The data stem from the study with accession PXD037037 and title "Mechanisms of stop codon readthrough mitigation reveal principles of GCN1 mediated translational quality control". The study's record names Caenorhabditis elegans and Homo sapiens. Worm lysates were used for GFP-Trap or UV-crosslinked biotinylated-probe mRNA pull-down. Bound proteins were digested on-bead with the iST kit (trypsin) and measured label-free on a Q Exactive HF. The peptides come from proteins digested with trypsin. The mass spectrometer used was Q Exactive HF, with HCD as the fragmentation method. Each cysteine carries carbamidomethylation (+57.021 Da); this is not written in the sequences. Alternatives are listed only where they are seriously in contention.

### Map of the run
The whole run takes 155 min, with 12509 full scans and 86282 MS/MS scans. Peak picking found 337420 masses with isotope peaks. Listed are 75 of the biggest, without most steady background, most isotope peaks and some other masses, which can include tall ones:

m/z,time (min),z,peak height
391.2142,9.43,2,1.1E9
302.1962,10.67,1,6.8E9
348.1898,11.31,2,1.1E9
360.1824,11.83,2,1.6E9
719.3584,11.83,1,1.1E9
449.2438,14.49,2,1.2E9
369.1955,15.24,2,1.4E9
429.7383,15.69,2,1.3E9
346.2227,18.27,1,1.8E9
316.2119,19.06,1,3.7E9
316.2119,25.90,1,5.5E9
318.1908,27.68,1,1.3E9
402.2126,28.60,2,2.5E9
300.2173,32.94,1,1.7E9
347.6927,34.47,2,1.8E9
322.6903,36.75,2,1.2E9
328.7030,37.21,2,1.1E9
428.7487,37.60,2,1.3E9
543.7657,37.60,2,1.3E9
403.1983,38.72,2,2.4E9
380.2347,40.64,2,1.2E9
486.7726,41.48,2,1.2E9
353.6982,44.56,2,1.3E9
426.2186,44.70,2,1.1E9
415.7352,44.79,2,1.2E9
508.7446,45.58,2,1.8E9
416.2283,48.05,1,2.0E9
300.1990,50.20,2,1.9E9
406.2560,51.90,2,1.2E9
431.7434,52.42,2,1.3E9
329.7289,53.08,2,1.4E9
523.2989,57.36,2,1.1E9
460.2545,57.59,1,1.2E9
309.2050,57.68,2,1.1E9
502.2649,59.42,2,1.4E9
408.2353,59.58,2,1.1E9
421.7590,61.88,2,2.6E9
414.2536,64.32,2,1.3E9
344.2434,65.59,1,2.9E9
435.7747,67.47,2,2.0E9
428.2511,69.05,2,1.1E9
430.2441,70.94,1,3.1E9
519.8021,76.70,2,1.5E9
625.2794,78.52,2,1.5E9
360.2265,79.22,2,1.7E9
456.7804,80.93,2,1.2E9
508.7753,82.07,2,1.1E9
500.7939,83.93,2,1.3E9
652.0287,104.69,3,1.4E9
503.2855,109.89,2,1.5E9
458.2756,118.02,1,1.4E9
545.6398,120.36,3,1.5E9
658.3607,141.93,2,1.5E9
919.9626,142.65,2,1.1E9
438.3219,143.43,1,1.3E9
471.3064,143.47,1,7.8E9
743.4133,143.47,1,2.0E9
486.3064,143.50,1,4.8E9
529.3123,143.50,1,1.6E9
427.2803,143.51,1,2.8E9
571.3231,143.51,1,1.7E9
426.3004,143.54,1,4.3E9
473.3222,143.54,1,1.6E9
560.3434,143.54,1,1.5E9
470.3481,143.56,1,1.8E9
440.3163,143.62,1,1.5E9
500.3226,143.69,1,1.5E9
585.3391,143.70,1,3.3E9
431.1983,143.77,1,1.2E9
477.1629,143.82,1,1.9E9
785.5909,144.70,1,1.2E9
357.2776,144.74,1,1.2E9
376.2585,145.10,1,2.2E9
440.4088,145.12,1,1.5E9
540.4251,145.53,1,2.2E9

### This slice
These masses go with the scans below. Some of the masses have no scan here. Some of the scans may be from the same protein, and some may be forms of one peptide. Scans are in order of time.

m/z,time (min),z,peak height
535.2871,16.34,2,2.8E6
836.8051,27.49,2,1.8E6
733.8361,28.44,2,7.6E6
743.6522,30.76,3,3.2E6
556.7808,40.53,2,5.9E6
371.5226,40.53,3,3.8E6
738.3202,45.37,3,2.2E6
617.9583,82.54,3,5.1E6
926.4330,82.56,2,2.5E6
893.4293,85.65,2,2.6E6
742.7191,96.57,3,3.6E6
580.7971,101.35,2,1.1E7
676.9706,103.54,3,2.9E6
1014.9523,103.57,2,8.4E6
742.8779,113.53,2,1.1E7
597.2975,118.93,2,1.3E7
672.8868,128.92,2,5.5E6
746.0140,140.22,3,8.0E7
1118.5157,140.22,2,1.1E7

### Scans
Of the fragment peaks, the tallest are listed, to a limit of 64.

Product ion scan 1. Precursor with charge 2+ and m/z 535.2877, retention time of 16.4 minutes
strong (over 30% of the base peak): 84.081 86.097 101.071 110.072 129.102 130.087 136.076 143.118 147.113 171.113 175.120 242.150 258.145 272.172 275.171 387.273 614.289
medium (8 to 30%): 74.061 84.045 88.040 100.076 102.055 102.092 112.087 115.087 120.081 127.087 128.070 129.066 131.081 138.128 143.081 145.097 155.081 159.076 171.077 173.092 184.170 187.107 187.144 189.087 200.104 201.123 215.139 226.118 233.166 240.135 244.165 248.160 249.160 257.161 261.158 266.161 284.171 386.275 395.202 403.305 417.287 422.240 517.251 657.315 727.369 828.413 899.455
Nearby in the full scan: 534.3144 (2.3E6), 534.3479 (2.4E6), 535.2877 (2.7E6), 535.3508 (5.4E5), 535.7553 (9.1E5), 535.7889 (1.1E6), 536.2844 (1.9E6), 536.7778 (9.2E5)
Ions assigned: 147.113 y1 +K; 284.171 y2 +H; 614.289 y5 +SDQ; 727.369 y6 +I; 828.413 y7 +T; 899.455 y8 +A; 171.113 b2 +VA; 242.150 b3 +A; 129.102 y1-H2O; 130.087 y1-NH3; 266.161 y2-H2O; 395.202 y3-NH3; 143.118 a2; 74.061 immonium T; 84.045 immonium Q-NH3; 84.081 immonium K-NH3; 86.097 immonium L/I; 88.040 immonium D; 101.071 immonium Q; 110.072 immonium H
Peptide matches:
* VAATISDQHK	confident
Protein: HotDog ACOT-type domain-containing protein (CELE_T07D3.9, O16725)

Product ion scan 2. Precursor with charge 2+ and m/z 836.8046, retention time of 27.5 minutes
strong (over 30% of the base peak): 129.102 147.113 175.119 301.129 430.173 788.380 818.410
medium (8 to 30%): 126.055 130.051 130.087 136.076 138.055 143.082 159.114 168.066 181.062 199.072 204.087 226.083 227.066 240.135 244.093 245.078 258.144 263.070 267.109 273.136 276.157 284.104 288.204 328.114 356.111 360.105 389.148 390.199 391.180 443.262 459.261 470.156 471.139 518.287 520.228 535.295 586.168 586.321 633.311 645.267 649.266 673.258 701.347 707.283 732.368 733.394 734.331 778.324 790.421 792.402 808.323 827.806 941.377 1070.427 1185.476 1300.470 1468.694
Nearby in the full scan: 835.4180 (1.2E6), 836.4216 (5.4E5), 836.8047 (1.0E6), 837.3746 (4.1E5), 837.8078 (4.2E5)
Ions assigned: 147.113 y1 +K; 276.157 y2 +E; 391.180 y3 +D; 520.228 y4 +E; 649.266 y5 +E; 778.324 y6 +E; 941.377 y7 +Y; 1070.427 y8 +E; 1300.470 y10 +DD; 244.093 b2 +QD; 129.102 y1-H2O; 130.087 y1-NH3; 258.144 y2-H2O; 226.083 b2-H2O; 227.066 b2-NH3; 356.111 b3-NH3; 470.156 b4-H2O; 471.139 b4-NH3; 586.168 b5-NH3; 827.806 parent-H2O 2+; 360.105 DED internal; 136.076 immonium Y
Peptide matches:
* QDEDDEYEEEDEK	confident
Protein: Pinin/SDK/MemA protein domain-containing protein (pnn-1, Q95ZQ5)

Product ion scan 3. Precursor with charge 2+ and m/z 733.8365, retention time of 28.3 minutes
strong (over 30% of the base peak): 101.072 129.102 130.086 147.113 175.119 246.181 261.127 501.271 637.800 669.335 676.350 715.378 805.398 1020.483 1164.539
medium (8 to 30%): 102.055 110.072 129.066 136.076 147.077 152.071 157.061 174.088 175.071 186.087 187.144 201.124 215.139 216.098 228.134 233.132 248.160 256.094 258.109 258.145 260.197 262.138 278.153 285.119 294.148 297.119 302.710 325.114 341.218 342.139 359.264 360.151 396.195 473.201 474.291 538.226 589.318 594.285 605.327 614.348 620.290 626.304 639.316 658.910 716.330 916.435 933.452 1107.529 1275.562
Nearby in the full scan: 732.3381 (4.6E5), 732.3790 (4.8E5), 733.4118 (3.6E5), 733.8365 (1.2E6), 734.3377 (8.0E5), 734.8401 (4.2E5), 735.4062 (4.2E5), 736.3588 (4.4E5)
Ions assigned: 147.113 y1 +K; 246.181 y2 +V; 359.264 y3 +I; 474.291 y4 +D; 589.318 y5 +D; 676.350 y6 +S; 805.398 y7 +E; 933.452 y8 +Q; 1020.483 y9 +S; 1164.539 y11 +GS; 175.071 b2 +SS; 360.151 b4 +QG; 129.102 y1-H2O; 130.086 y1-NH3; 1275.562 y12-NH3; 637.800 y12-H2O 2+; 157.061 b2-H2O; 285.119 b3-H2O; 342.139 b4-H2O; 147.077 a2; 186.087 QG internal; 216.098 SQ internal; 258.109 QE internal; 101.072 immonium Q; 102.055 immonium E
Peptide matches:
* SSQGSSQESDDIVK	confident
Protein: Multidrug resistance-associated protein 5 (mrp-5, G5EE72)

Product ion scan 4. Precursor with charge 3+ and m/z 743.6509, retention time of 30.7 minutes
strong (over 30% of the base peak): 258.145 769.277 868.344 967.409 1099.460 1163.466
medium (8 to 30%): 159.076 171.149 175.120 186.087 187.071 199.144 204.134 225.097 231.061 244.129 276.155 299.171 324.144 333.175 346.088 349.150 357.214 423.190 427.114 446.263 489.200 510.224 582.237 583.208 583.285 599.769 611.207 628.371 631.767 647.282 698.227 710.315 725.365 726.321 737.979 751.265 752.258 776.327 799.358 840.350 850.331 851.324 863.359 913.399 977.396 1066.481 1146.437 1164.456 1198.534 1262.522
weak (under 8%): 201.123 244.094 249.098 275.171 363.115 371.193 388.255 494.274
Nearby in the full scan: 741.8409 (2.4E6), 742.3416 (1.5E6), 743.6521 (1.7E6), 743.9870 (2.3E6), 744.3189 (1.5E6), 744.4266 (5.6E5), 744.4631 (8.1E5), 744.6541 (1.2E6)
Ions assigned: 276.155 y2 +EK; 423.190 y3 +M[+15.9949]; 510.224 y4 +S; 647.282 y5 +H; 324.144 y5 2+; 776.327 y6 +E; 863.359 y7 +S; 977.396 y8 +N; 489.200 y8 2+; 1163.466 y10 +GE; 582.237 y10 2+; 1262.522 y11 +V; 631.767 y11 2+; 231.061 b2 +DD; 346.088 b3 +D; 611.207 b5 +QH; 698.227 b6 +S; 769.277 b7 +A; 868.344 b8 +V; 967.409 b9 +V; 1066.481 b10 +V; 258.145 y2-H2O; 583.285 y5-CH4SO; 799.358 y7-CH4SO; 913.399 y8-CH4SO; 1099.460 y10-CH4SO; 1146.437 y10-NH3; 1198.534 y11-CH4SO; 599.769 y11-CH4SO 2+; 751.265 b7-H2O; 752.258 b7-NH3; 850.331 b8-H2O; 851.324 b8-NH3; 583.208 a5; 840.350 a8; 737.979 parent-NH3 3+; 159.076 SA internal; 171.149 VV-CO internal; 187.071 GE internal; 199.144 VV internal; 225.097 HS internal; 244.094 DQ internal; 357.214 SAVV internal
Peptide matches:
* DDDQHSAVVVGENSEHSM[+15.9949]EK	confident
Protein: Multidrug resistance-associated protein 5 (mrp-5, G5EE72)

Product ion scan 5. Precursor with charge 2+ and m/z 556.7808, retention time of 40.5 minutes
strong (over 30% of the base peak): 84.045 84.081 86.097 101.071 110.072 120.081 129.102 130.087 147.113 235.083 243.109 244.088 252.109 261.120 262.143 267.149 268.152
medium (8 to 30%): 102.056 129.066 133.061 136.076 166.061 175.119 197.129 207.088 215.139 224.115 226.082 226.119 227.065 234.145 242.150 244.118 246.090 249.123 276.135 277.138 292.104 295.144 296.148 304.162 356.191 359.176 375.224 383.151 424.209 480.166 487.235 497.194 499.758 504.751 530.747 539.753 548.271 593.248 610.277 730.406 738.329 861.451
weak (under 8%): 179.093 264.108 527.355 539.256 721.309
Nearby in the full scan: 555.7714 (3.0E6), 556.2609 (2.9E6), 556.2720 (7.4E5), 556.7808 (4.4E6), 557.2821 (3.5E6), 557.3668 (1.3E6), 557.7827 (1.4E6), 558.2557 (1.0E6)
Ions assigned: 147.113 y1 +K; 262.143 y2 +D; 375.224 y3 +I; 730.406 y6 +NLQ; 861.451 y7 +M; 499.758 y8 2+ +H; 252.109 b2 +NH; 383.151 b3 +M; 497.194 b4 +N; 610.277 b5 +L; 738.329 b6 +Q; 129.102 y1-H2O; 130.087 y1-NH3; 235.083 b2-NH3; 480.166 b4-NH3; 593.248 b5-NH3; 721.309 b6-NH3; 224.115 a2; 548.271 parent-NH3 2+; 356.191 NLQ internal; 359.176 MNL internal; 487.235 MNLQ internal; 84.045 immonium Q-NH3; 84.081 immonium K-NH3; 86.097 immonium L/I; 101.071 immonium Q; 110.072 immonium H
Peptide matches:
* NHMNLQIDK	confident
Protein: Uncharacterized protein F37A4.1 (F37A4.1, P41879)

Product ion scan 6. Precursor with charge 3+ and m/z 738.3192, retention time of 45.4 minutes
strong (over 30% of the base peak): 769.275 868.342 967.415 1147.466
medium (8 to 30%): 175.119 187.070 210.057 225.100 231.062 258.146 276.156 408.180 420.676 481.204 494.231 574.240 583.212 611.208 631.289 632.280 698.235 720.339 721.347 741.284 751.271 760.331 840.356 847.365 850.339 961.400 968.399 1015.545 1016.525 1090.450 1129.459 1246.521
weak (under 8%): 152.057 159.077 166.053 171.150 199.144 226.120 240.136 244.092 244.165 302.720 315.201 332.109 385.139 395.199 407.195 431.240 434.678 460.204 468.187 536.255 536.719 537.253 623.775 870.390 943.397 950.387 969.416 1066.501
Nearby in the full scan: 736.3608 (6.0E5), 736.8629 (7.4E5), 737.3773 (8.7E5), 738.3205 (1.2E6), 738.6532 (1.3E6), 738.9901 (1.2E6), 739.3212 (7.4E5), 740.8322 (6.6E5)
Against scan 4, this peptide measures about 16.00 Da lighter. Recurring here: that scan's b2, b5, b6, b7, b8, b9, b10 and y2. Shifted by that mass: that scan's y3 to 407.195, y4 to 494.231, y5 to 631.289, y6 to 760.331, y7 to 847.365.
Ions assigned: 276.156 y2 +EK; 407.195 y3 +M; 494.231 y4 +S; 631.289 y5 +H; 760.331 y6 +E; 847.365 y7 +S; 961.400 y8 +N; 481.204 y8 2+; 1090.450 y9 +E; 1147.466 y10 +G; 574.240 y10 2+; 1246.521 y11 +V; 623.775 y11 2+; 870.390 y16 2+; 231.062 b2 +DD; 611.208 b5 +DQH; 698.235 b6 +S; 769.275 b7 +A; 385.139 b7 2+; 868.342 b8 +V; 434.678 b8 2+; 967.415 b9 +V; 1066.501 b10 +V; 969.416 b18 2+; 258.146 y2-H2O; 943.397 y8-H2O; 536.719 y9-H2O 2+; 1129.459 y10-H2O; 751.271 b7-H2O; 850.339 b8-H2O; 950.387 b9-NH3; 583.212 a5; 741.284 a7; 840.356 a8; 159.077 SA internal; 171.150 VV-CO internal; 187.070 GE internal; 199.144 VV internal; 225.100 HS internal; 244.092 DQ internal; 468.187 DQHS internal
Peptide matches:
* DDDQHSAVVVGENSEHSMEK	confident
Protein: Multidrug resistance-associated protein 5 (mrp-5, G5EE72)

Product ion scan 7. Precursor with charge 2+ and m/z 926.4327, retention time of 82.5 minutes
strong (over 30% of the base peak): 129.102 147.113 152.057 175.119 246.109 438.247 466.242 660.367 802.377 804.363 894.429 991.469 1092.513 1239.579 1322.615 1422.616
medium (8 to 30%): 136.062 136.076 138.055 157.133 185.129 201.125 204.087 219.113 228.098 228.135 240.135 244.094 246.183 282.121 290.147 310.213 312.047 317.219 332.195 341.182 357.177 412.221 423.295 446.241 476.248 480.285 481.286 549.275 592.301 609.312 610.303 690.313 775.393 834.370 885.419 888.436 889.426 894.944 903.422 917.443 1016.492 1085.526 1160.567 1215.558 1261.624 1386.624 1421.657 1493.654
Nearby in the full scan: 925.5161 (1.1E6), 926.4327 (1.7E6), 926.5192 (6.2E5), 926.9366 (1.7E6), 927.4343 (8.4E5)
Ions assigned: 175.119 y1 +R; 290.147 y2 +D; 476.248 y4 +SV; 660.367 y6 +AL; 775.393 y7 +D; 991.469 y9 +TD; 1092.513 y10 +T; 1239.579 y11 +F; 1386.624 y12 +M[+15.9949]; 834.370 y15 2+ +SGH; 185.129 b2 +AI; 466.242 b5 +SGH; 1322.615 y12-CH4SO; 802.377 y15-CH4SO 2+; 549.275 b6-CH4SO; 157.133 a2; 438.247 a5; 894.429 parent-CH4SO 2+; 282.121 SGH internal
Peptide matches:
* AISGHM[+15.9949]FTTDDALSVDR	confident
Protein: Multidrug resistance-associated protein 5 (mrp-5, G5EE72)

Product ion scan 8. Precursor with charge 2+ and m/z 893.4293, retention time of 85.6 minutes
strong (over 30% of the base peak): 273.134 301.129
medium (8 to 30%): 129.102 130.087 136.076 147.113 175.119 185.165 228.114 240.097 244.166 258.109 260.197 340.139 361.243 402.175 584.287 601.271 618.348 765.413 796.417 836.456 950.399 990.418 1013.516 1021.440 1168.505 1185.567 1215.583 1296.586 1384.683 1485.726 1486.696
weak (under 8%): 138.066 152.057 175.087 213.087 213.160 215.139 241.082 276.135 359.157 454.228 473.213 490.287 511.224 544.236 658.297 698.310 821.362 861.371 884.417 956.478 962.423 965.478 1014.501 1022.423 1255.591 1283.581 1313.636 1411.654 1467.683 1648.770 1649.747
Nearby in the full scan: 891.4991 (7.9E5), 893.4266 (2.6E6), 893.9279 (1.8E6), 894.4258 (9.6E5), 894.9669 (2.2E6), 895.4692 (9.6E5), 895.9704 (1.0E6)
Ions assigned: 147.113 y1 +K; 260.197 y2 +L; 361.243 y3 +T; 490.287 y4 +E; 618.348 y5 +Q; 765.413 y6 +F; 836.456 y7 +A; 965.478 y8 +E; 1185.567 y10 +GY; 1313.636 y11 +Q; 1384.683 y12 +A; 1485.726 y13 +T; 1648.770 y14 +Y; 301.129 b2 +HY; 402.175 b3 +T; 473.213 b4 +A; 601.271 b5 +Q; 658.297 b6 +G; 821.362 b7 +Y; 950.399 b8 +E; 1021.440 b9 +A; 511.224 b9 2+; 1168.505 b10 +F; 1296.586 b11 +Q; 129.102 y1-H2O; 130.087 y1-NH3; 584.287 y10-H2O 2+; 1467.683 y13-H2O; 273.134 a2; 884.417 parent-H2O 2+; 215.139 TL internal; 240.097 QE-H2O internal; 258.109 QE internal; 276.135 FQ internal; 359.157 QET internal; 136.076 immonium Y
Peptide matches:
* HYTAQGYEAFQETLK	confident
Protein: Thioredoxin domain-containing protein 17 (txdc-17, Q9BL27)

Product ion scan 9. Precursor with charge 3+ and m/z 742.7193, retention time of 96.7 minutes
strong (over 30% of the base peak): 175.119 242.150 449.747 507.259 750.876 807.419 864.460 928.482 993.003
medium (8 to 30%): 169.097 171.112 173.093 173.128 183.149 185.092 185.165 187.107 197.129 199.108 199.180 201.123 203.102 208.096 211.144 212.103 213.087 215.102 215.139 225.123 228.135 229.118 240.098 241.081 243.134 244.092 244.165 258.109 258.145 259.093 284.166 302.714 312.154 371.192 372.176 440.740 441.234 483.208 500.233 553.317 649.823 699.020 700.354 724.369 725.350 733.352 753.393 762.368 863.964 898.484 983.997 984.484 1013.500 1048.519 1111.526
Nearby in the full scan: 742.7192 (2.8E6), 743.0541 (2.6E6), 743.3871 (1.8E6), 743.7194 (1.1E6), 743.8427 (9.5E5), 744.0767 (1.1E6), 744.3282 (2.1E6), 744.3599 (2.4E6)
Ions assigned: 175.119 y1 +R; 898.484 y7; 449.747 y7 2+; 1013.500 y8 +D; 507.259 y8 2+; 649.823 y11 2+ +AVD; 700.354 y12 2+ +T; 750.876 y13 2+ +T; 807.419 y14 2+ +L; 863.964 y15 2+ +I; 993.003 y17 2+ +EE; 242.150 b2 +LQ; 371.192 b3 +E; 500.233 b4 +E; 928.482 b8; 753.393 y6-NH3; 440.740 y7-H2O 2+; 441.234 y7-NH3 2+; 1111.526 y9-NH3; 983.997 y17-H2O 2+; 984.484 y17-NH3 2+; 1048.519 y18-NH3 2+; 225.123 b2-NH3; 483.208 b4-NH3; 171.112 AV internal; 173.093 TA internal; 185.092 TT-H2O internal; 187.107 VD-CO internal; 197.129 LT-H2O internal; 203.102 TT internal; 215.102 VD internal; 215.139 LT internal; 240.098 QE-H2O internal; 241.081 EE-H2O internal; 243.134 EI internal; 244.092 DQ internal; 258.109 QE internal; 259.093 EE internal; 372.176 EEI internal; 864.460 y15 2+ iso1
Peptide matches:
* LQEEILTTAVDDQPENVRR	confident
Protein: Uncharacterized protein F37A4.1 (F37A4.1, P41879)

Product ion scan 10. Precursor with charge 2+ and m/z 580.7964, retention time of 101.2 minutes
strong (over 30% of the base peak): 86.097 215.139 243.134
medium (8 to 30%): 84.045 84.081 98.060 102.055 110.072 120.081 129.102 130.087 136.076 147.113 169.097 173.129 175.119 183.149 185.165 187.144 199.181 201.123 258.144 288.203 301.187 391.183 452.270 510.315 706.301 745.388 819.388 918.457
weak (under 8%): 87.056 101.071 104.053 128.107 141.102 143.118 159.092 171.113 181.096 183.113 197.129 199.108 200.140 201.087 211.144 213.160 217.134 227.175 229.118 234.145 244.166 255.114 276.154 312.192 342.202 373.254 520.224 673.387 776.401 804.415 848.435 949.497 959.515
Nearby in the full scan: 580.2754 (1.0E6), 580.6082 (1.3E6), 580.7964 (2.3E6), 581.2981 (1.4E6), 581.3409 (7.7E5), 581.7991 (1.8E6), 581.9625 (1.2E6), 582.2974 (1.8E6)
Ions assigned: 147.113 y1 +K; 276.154 y2 +E; 391.183 y3 +D; 520.224 y4 +E; 706.301 y5 +W; 819.388 y6 +L; 918.457 y7 +V; 243.134 b2 +LE; 342.202 b3 +V; 129.102 y1-H2O; 130.087 y1-NH3; 258.144 y2-H2O; 215.139 a2; 84.045 immonium E-H2O; 84.081 immonium K-NH3; 86.097 immonium L/I; 102.055 immonium E; 159.092 immonium W
Peptide matches:
* LEVLWEDEK	confident
Protein: Multidrug resistance-associated protein 5 (mrp-5, G5EE72)

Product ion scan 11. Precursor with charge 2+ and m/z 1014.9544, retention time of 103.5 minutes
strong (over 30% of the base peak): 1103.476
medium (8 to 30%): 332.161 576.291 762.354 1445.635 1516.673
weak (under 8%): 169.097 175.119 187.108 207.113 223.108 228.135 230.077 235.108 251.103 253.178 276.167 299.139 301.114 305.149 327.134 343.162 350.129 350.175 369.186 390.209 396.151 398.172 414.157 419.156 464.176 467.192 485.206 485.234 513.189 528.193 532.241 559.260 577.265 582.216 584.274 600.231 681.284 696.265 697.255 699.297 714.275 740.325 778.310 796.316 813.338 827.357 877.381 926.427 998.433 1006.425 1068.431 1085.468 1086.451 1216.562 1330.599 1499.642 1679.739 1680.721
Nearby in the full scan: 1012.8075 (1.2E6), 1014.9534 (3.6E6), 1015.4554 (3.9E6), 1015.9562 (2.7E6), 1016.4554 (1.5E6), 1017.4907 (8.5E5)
Ions assigned: 175.119 y1 +R; 276.167 y2 +T; 390.209 y3 +N; 576.291 y4 +W; 762.354 y6 +GE; 877.381 y7 +D; 1006.425 y8 +E; 1103.476 y9 +P; 1216.562 y10 +I; 1330.599 y11 +N; 1445.635 y12 +D; 1516.673 y13 +A; 1679.739 y14 +Y; 187.108 b2 +VS; 350.175 b3 +Y; 584.274 b5 +YA; 699.297 b6 +D; 813.338 b7 +N; 926.427 b8 +I; 559.260 y4-NH3; 1085.468 y9-H2O; 1086.451 y9-NH3; 1499.642 y13-NH3; 169.097 b2-H2O; 332.161 b3-H2O; 681.284 b6-H2O; 796.316 b7-NH3; 207.113 YA-CO internal; 223.108 SY-CO internal; 228.135 NI internal; 230.077 DN internal; 235.108 YA internal; 251.103 SY internal; 299.139 YY-CO internal; 301.114 ADN internal; 327.134 YY internal; 343.162 DNI internal; 398.172 YYA internal; 464.176 YADN internal; 485.206 SYYA internal; 528.193 PEDGE internal; 714.275 PEDGEW internal
Peptide matches:
* VSYYADNIPEDGEWNTR	confident
Protein: Multidrug resistance-associated protein 5 (mrp-5, G5EE72)

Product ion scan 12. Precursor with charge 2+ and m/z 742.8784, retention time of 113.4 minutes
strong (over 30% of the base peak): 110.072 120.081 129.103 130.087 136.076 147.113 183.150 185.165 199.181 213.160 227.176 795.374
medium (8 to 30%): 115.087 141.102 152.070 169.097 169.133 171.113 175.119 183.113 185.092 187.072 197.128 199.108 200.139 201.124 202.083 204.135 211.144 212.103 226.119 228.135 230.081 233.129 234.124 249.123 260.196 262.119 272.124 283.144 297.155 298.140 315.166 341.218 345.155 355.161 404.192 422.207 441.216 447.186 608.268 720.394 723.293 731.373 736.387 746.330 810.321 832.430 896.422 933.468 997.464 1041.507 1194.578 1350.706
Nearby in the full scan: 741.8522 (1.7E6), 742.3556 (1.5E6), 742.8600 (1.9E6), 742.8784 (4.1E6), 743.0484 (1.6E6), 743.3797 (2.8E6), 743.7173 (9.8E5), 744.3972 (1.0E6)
Ions assigned: 147.113 y1 +K; 441.216 y3 +M[+15.9949]F; 795.374 y6 +PQE; 896.422 y7 +T; 997.464 y8 +T; 227.176 b2 +LI; 341.218 b3 +N; 129.103 y1-H2O; 130.087 y1-NH3; 731.373 y6-CH4SO; 933.468 y8-CH4SO; 1194.578 y10-CH4SO; 199.181 a2; 355.161 PQE internal; 120.081 immonium F
Peptide matches:
* LINFTTPQEM[+15.9949]FK	confident
Protein: Multidrug resistance-associated protein 5 (mrp-5, G5EE72)

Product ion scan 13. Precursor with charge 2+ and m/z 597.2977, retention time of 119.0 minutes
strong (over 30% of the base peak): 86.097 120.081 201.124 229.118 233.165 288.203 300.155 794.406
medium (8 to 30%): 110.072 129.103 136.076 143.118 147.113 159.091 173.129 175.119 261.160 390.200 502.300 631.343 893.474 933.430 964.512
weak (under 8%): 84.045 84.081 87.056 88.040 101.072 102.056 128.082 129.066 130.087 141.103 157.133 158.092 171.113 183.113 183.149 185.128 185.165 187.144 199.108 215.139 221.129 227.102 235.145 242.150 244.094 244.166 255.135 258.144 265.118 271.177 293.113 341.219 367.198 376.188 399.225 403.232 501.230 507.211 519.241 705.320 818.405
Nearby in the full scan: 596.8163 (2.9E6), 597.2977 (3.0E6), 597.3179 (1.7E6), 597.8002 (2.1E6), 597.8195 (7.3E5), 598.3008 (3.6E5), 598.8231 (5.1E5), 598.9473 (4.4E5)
Ions assigned: 147.113 y1 +K; 390.200 y3 +NE; 519.241 y4 +E; 705.320 y5 +W; 818.405 y6 +I; 933.430 y7 +D; 261.160 b2 +FL; 376.188 b3 +D; 129.103 y1-H2O; 130.087 y1-NH3; 258.144 y2-H2O; 501.230 y4-H2O; 233.165 a2; 84.045 immonium E-H2O; 84.081 immonium K-NH3; 86.097 immonium L/I; 87.056 immonium N; 88.040 immonium D; 102.056 immonium E; 120.081 immonium F; 159.091 immonium W
Peptide matches:
* FLDIWENEK	confident
Protein: Uncharacterized protein F37A4.1 (F37A4.1, P41879)
Likely also present: DLAVYEVDLR (2+), giving 175.119 y1; 229.118 b2; 288.203 y2; 300.155 b3; 399.225 b4; 403.232 y3; 502.300 y4; 631.343 y5; 794.406 y6; 893.474 y7; 964.512 y8

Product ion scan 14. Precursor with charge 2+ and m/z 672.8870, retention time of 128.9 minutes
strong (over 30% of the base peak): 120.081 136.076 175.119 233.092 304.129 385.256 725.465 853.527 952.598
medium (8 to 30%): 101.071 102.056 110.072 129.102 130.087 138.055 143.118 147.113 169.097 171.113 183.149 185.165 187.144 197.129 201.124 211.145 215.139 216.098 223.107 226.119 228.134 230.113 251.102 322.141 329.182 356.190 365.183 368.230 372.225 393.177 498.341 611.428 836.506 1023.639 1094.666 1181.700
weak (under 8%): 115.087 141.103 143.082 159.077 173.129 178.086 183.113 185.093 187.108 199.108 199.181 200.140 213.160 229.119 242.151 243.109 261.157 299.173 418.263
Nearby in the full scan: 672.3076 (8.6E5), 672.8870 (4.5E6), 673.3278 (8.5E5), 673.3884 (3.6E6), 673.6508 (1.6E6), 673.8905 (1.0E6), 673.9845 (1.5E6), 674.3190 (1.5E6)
Ions assigned: 175.119 y1 +R; 385.256 y3 +PL; 498.341 y4 +I; 611.428 y5 +L; 725.465 y6 +N; 853.527 y7 +Q; 952.598 y8 +V; 1023.639 y9 +A; 1094.666 y10 +A; 1181.700 y11 +S; 251.102 b2 +YS; 322.141 b3 +A; 393.177 b4 +A; 368.230 y3-NH3; 836.506 y7-NH3; 233.092 b2-H2O; 304.129 b3-H2O; 223.107 a2; 365.183 a4; 115.087 AA-CO internal; 143.082 AA internal; 143.118 AV-CO internal; 159.077 SA internal; 171.113 AV internal; 183.149 IP-CO internal; 200.140 VQ-CO internal; 211.145 IP internal; 228.134 VQ internal; 230.113 SAA internal; 242.151 AAV internal; 243.109 QN internal; 299.173 AVQ internal; 329.182 SAAV internal; 356.190 QNL internal; 101.071 immonium Q; 136.076 immonium Y
Peptide matches:
* YSAAVQNLIPLR	confident
Protein: Multidrug resistance-associated protein 5 (mrp-5, G5EE72)

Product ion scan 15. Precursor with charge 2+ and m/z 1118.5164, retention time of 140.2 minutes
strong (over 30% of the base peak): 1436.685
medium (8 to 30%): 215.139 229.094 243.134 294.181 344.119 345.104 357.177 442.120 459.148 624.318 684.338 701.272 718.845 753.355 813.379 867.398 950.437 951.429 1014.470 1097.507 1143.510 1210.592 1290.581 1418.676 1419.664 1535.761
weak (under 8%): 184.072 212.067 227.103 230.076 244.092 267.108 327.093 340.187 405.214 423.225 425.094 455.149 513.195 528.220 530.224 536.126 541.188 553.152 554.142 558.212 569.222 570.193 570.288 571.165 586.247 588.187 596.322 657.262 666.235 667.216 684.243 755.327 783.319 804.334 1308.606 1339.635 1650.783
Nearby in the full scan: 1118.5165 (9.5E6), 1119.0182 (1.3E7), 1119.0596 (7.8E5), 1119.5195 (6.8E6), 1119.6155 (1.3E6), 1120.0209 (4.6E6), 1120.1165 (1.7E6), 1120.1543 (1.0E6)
Ions assigned: 294.181 y2 +FK; 423.225 y3 +E; 570.288 y4 +F; 684.338 y5 +N; 813.379 y6 +E; 950.437 y7 +H; 1097.507 y8 +F; 1210.592 y9 +L; 1339.635 y10 +E; 1436.685 y11 +P; 718.845 y11 2+; 1535.761 y12 +V; 1650.783 y13 +D; 243.134 b2 +LE; 357.177 b3 +N; 586.247 b5 +ND; 701.272 b6 +D; 405.214 y3-H2O; 1418.676 y11-H2O; 1419.664 y11-NH3; 569.222 b5-NH3; 684.243 b6-NH3; 783.319 b7-NH3; 215.139 a2; 227.103 PE internal; 229.094 NN internal; 230.076 ND internal; 244.092 EN internal; 267.108 HE internal; 340.187 PEL internal; 344.119 NND internal; 345.104 NDD internal; 459.148 NNDD internal; 528.220 FHEN internal; 624.318 PELFH internal; 753.355 PELFHE internal
Peptide matches:
* LENNDDVPELFHENFEFK	confident
Protein: NTF2-like domain-containing protein (CELE_H29C22.1, A2V8C8)

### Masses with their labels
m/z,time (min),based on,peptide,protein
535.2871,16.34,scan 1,VAATISDQHK,HotDog ACOT-type domain-containing protein (O16725)
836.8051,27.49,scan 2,QDEDDEYEEEDEK,pnn-1
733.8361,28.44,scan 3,SSQGSSQESDDIVK,mrp-5
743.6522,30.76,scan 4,DDDQHSAVVVGENSEHSM[+15.9949]EK,mrp-5
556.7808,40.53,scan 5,NHMNLQIDK,F37A4.1
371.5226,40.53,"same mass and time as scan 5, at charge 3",NHMNLQIDK,F37A4.1
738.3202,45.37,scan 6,DDDQHSAVVVGENSEHSMEK,mrp-5
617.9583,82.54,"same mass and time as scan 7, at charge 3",AISGHM[+15.9949]FTTDDALSVDR,mrp-5
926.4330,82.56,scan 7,AISGHM[+15.9949]FTTDDALSVDR,mrp-5
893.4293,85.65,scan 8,HYTAQGYEAFQETLK,txdc-17
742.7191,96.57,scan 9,LQEEILTTAVDDQPENVRR,F37A4.1
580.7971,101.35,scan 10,LEVLWEDEK,mrp-5
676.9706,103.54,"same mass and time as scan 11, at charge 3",VSYYADNIPEDGEWNTR,mrp-5
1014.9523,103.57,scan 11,VSYYADNIPEDGEWNTR,mrp-5
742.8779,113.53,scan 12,LINFTTPQEM[+15.9949]FK,mrp-5
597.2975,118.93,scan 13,FLDIWENEK,F37A4.1
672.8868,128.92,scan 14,YSAAVQNLIPLR,mrp-5
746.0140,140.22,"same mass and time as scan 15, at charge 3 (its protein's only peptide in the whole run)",LENNDDVPELFHENFEFK,NTF2-like domain-containing protein (A2V8C8) (rests on one peptide)
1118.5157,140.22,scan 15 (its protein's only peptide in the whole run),LENNDDVPELFHENFEFK,NTF2-like domain-containing protein (A2V8C8) (rests on one peptide)

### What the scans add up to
- Scans 3, 4, 6, 7, 10, 11, 12 and 14: 7 peptides of Multidrug resistance-associated protein 5 (mrp-5, G5EE72). These scans cover residues 46-57, 117-125, 530-546, 1086-1102, 1329-1340 and 1352-1385 of its 1427 residues.
- Scans 5, 9 and 13: 3 peptides of Uncharacterized protein F37A4.1 (F37A4.1, P41879). These scans cover residues 100-108, 351-359 and 374-392 of its 482 residues.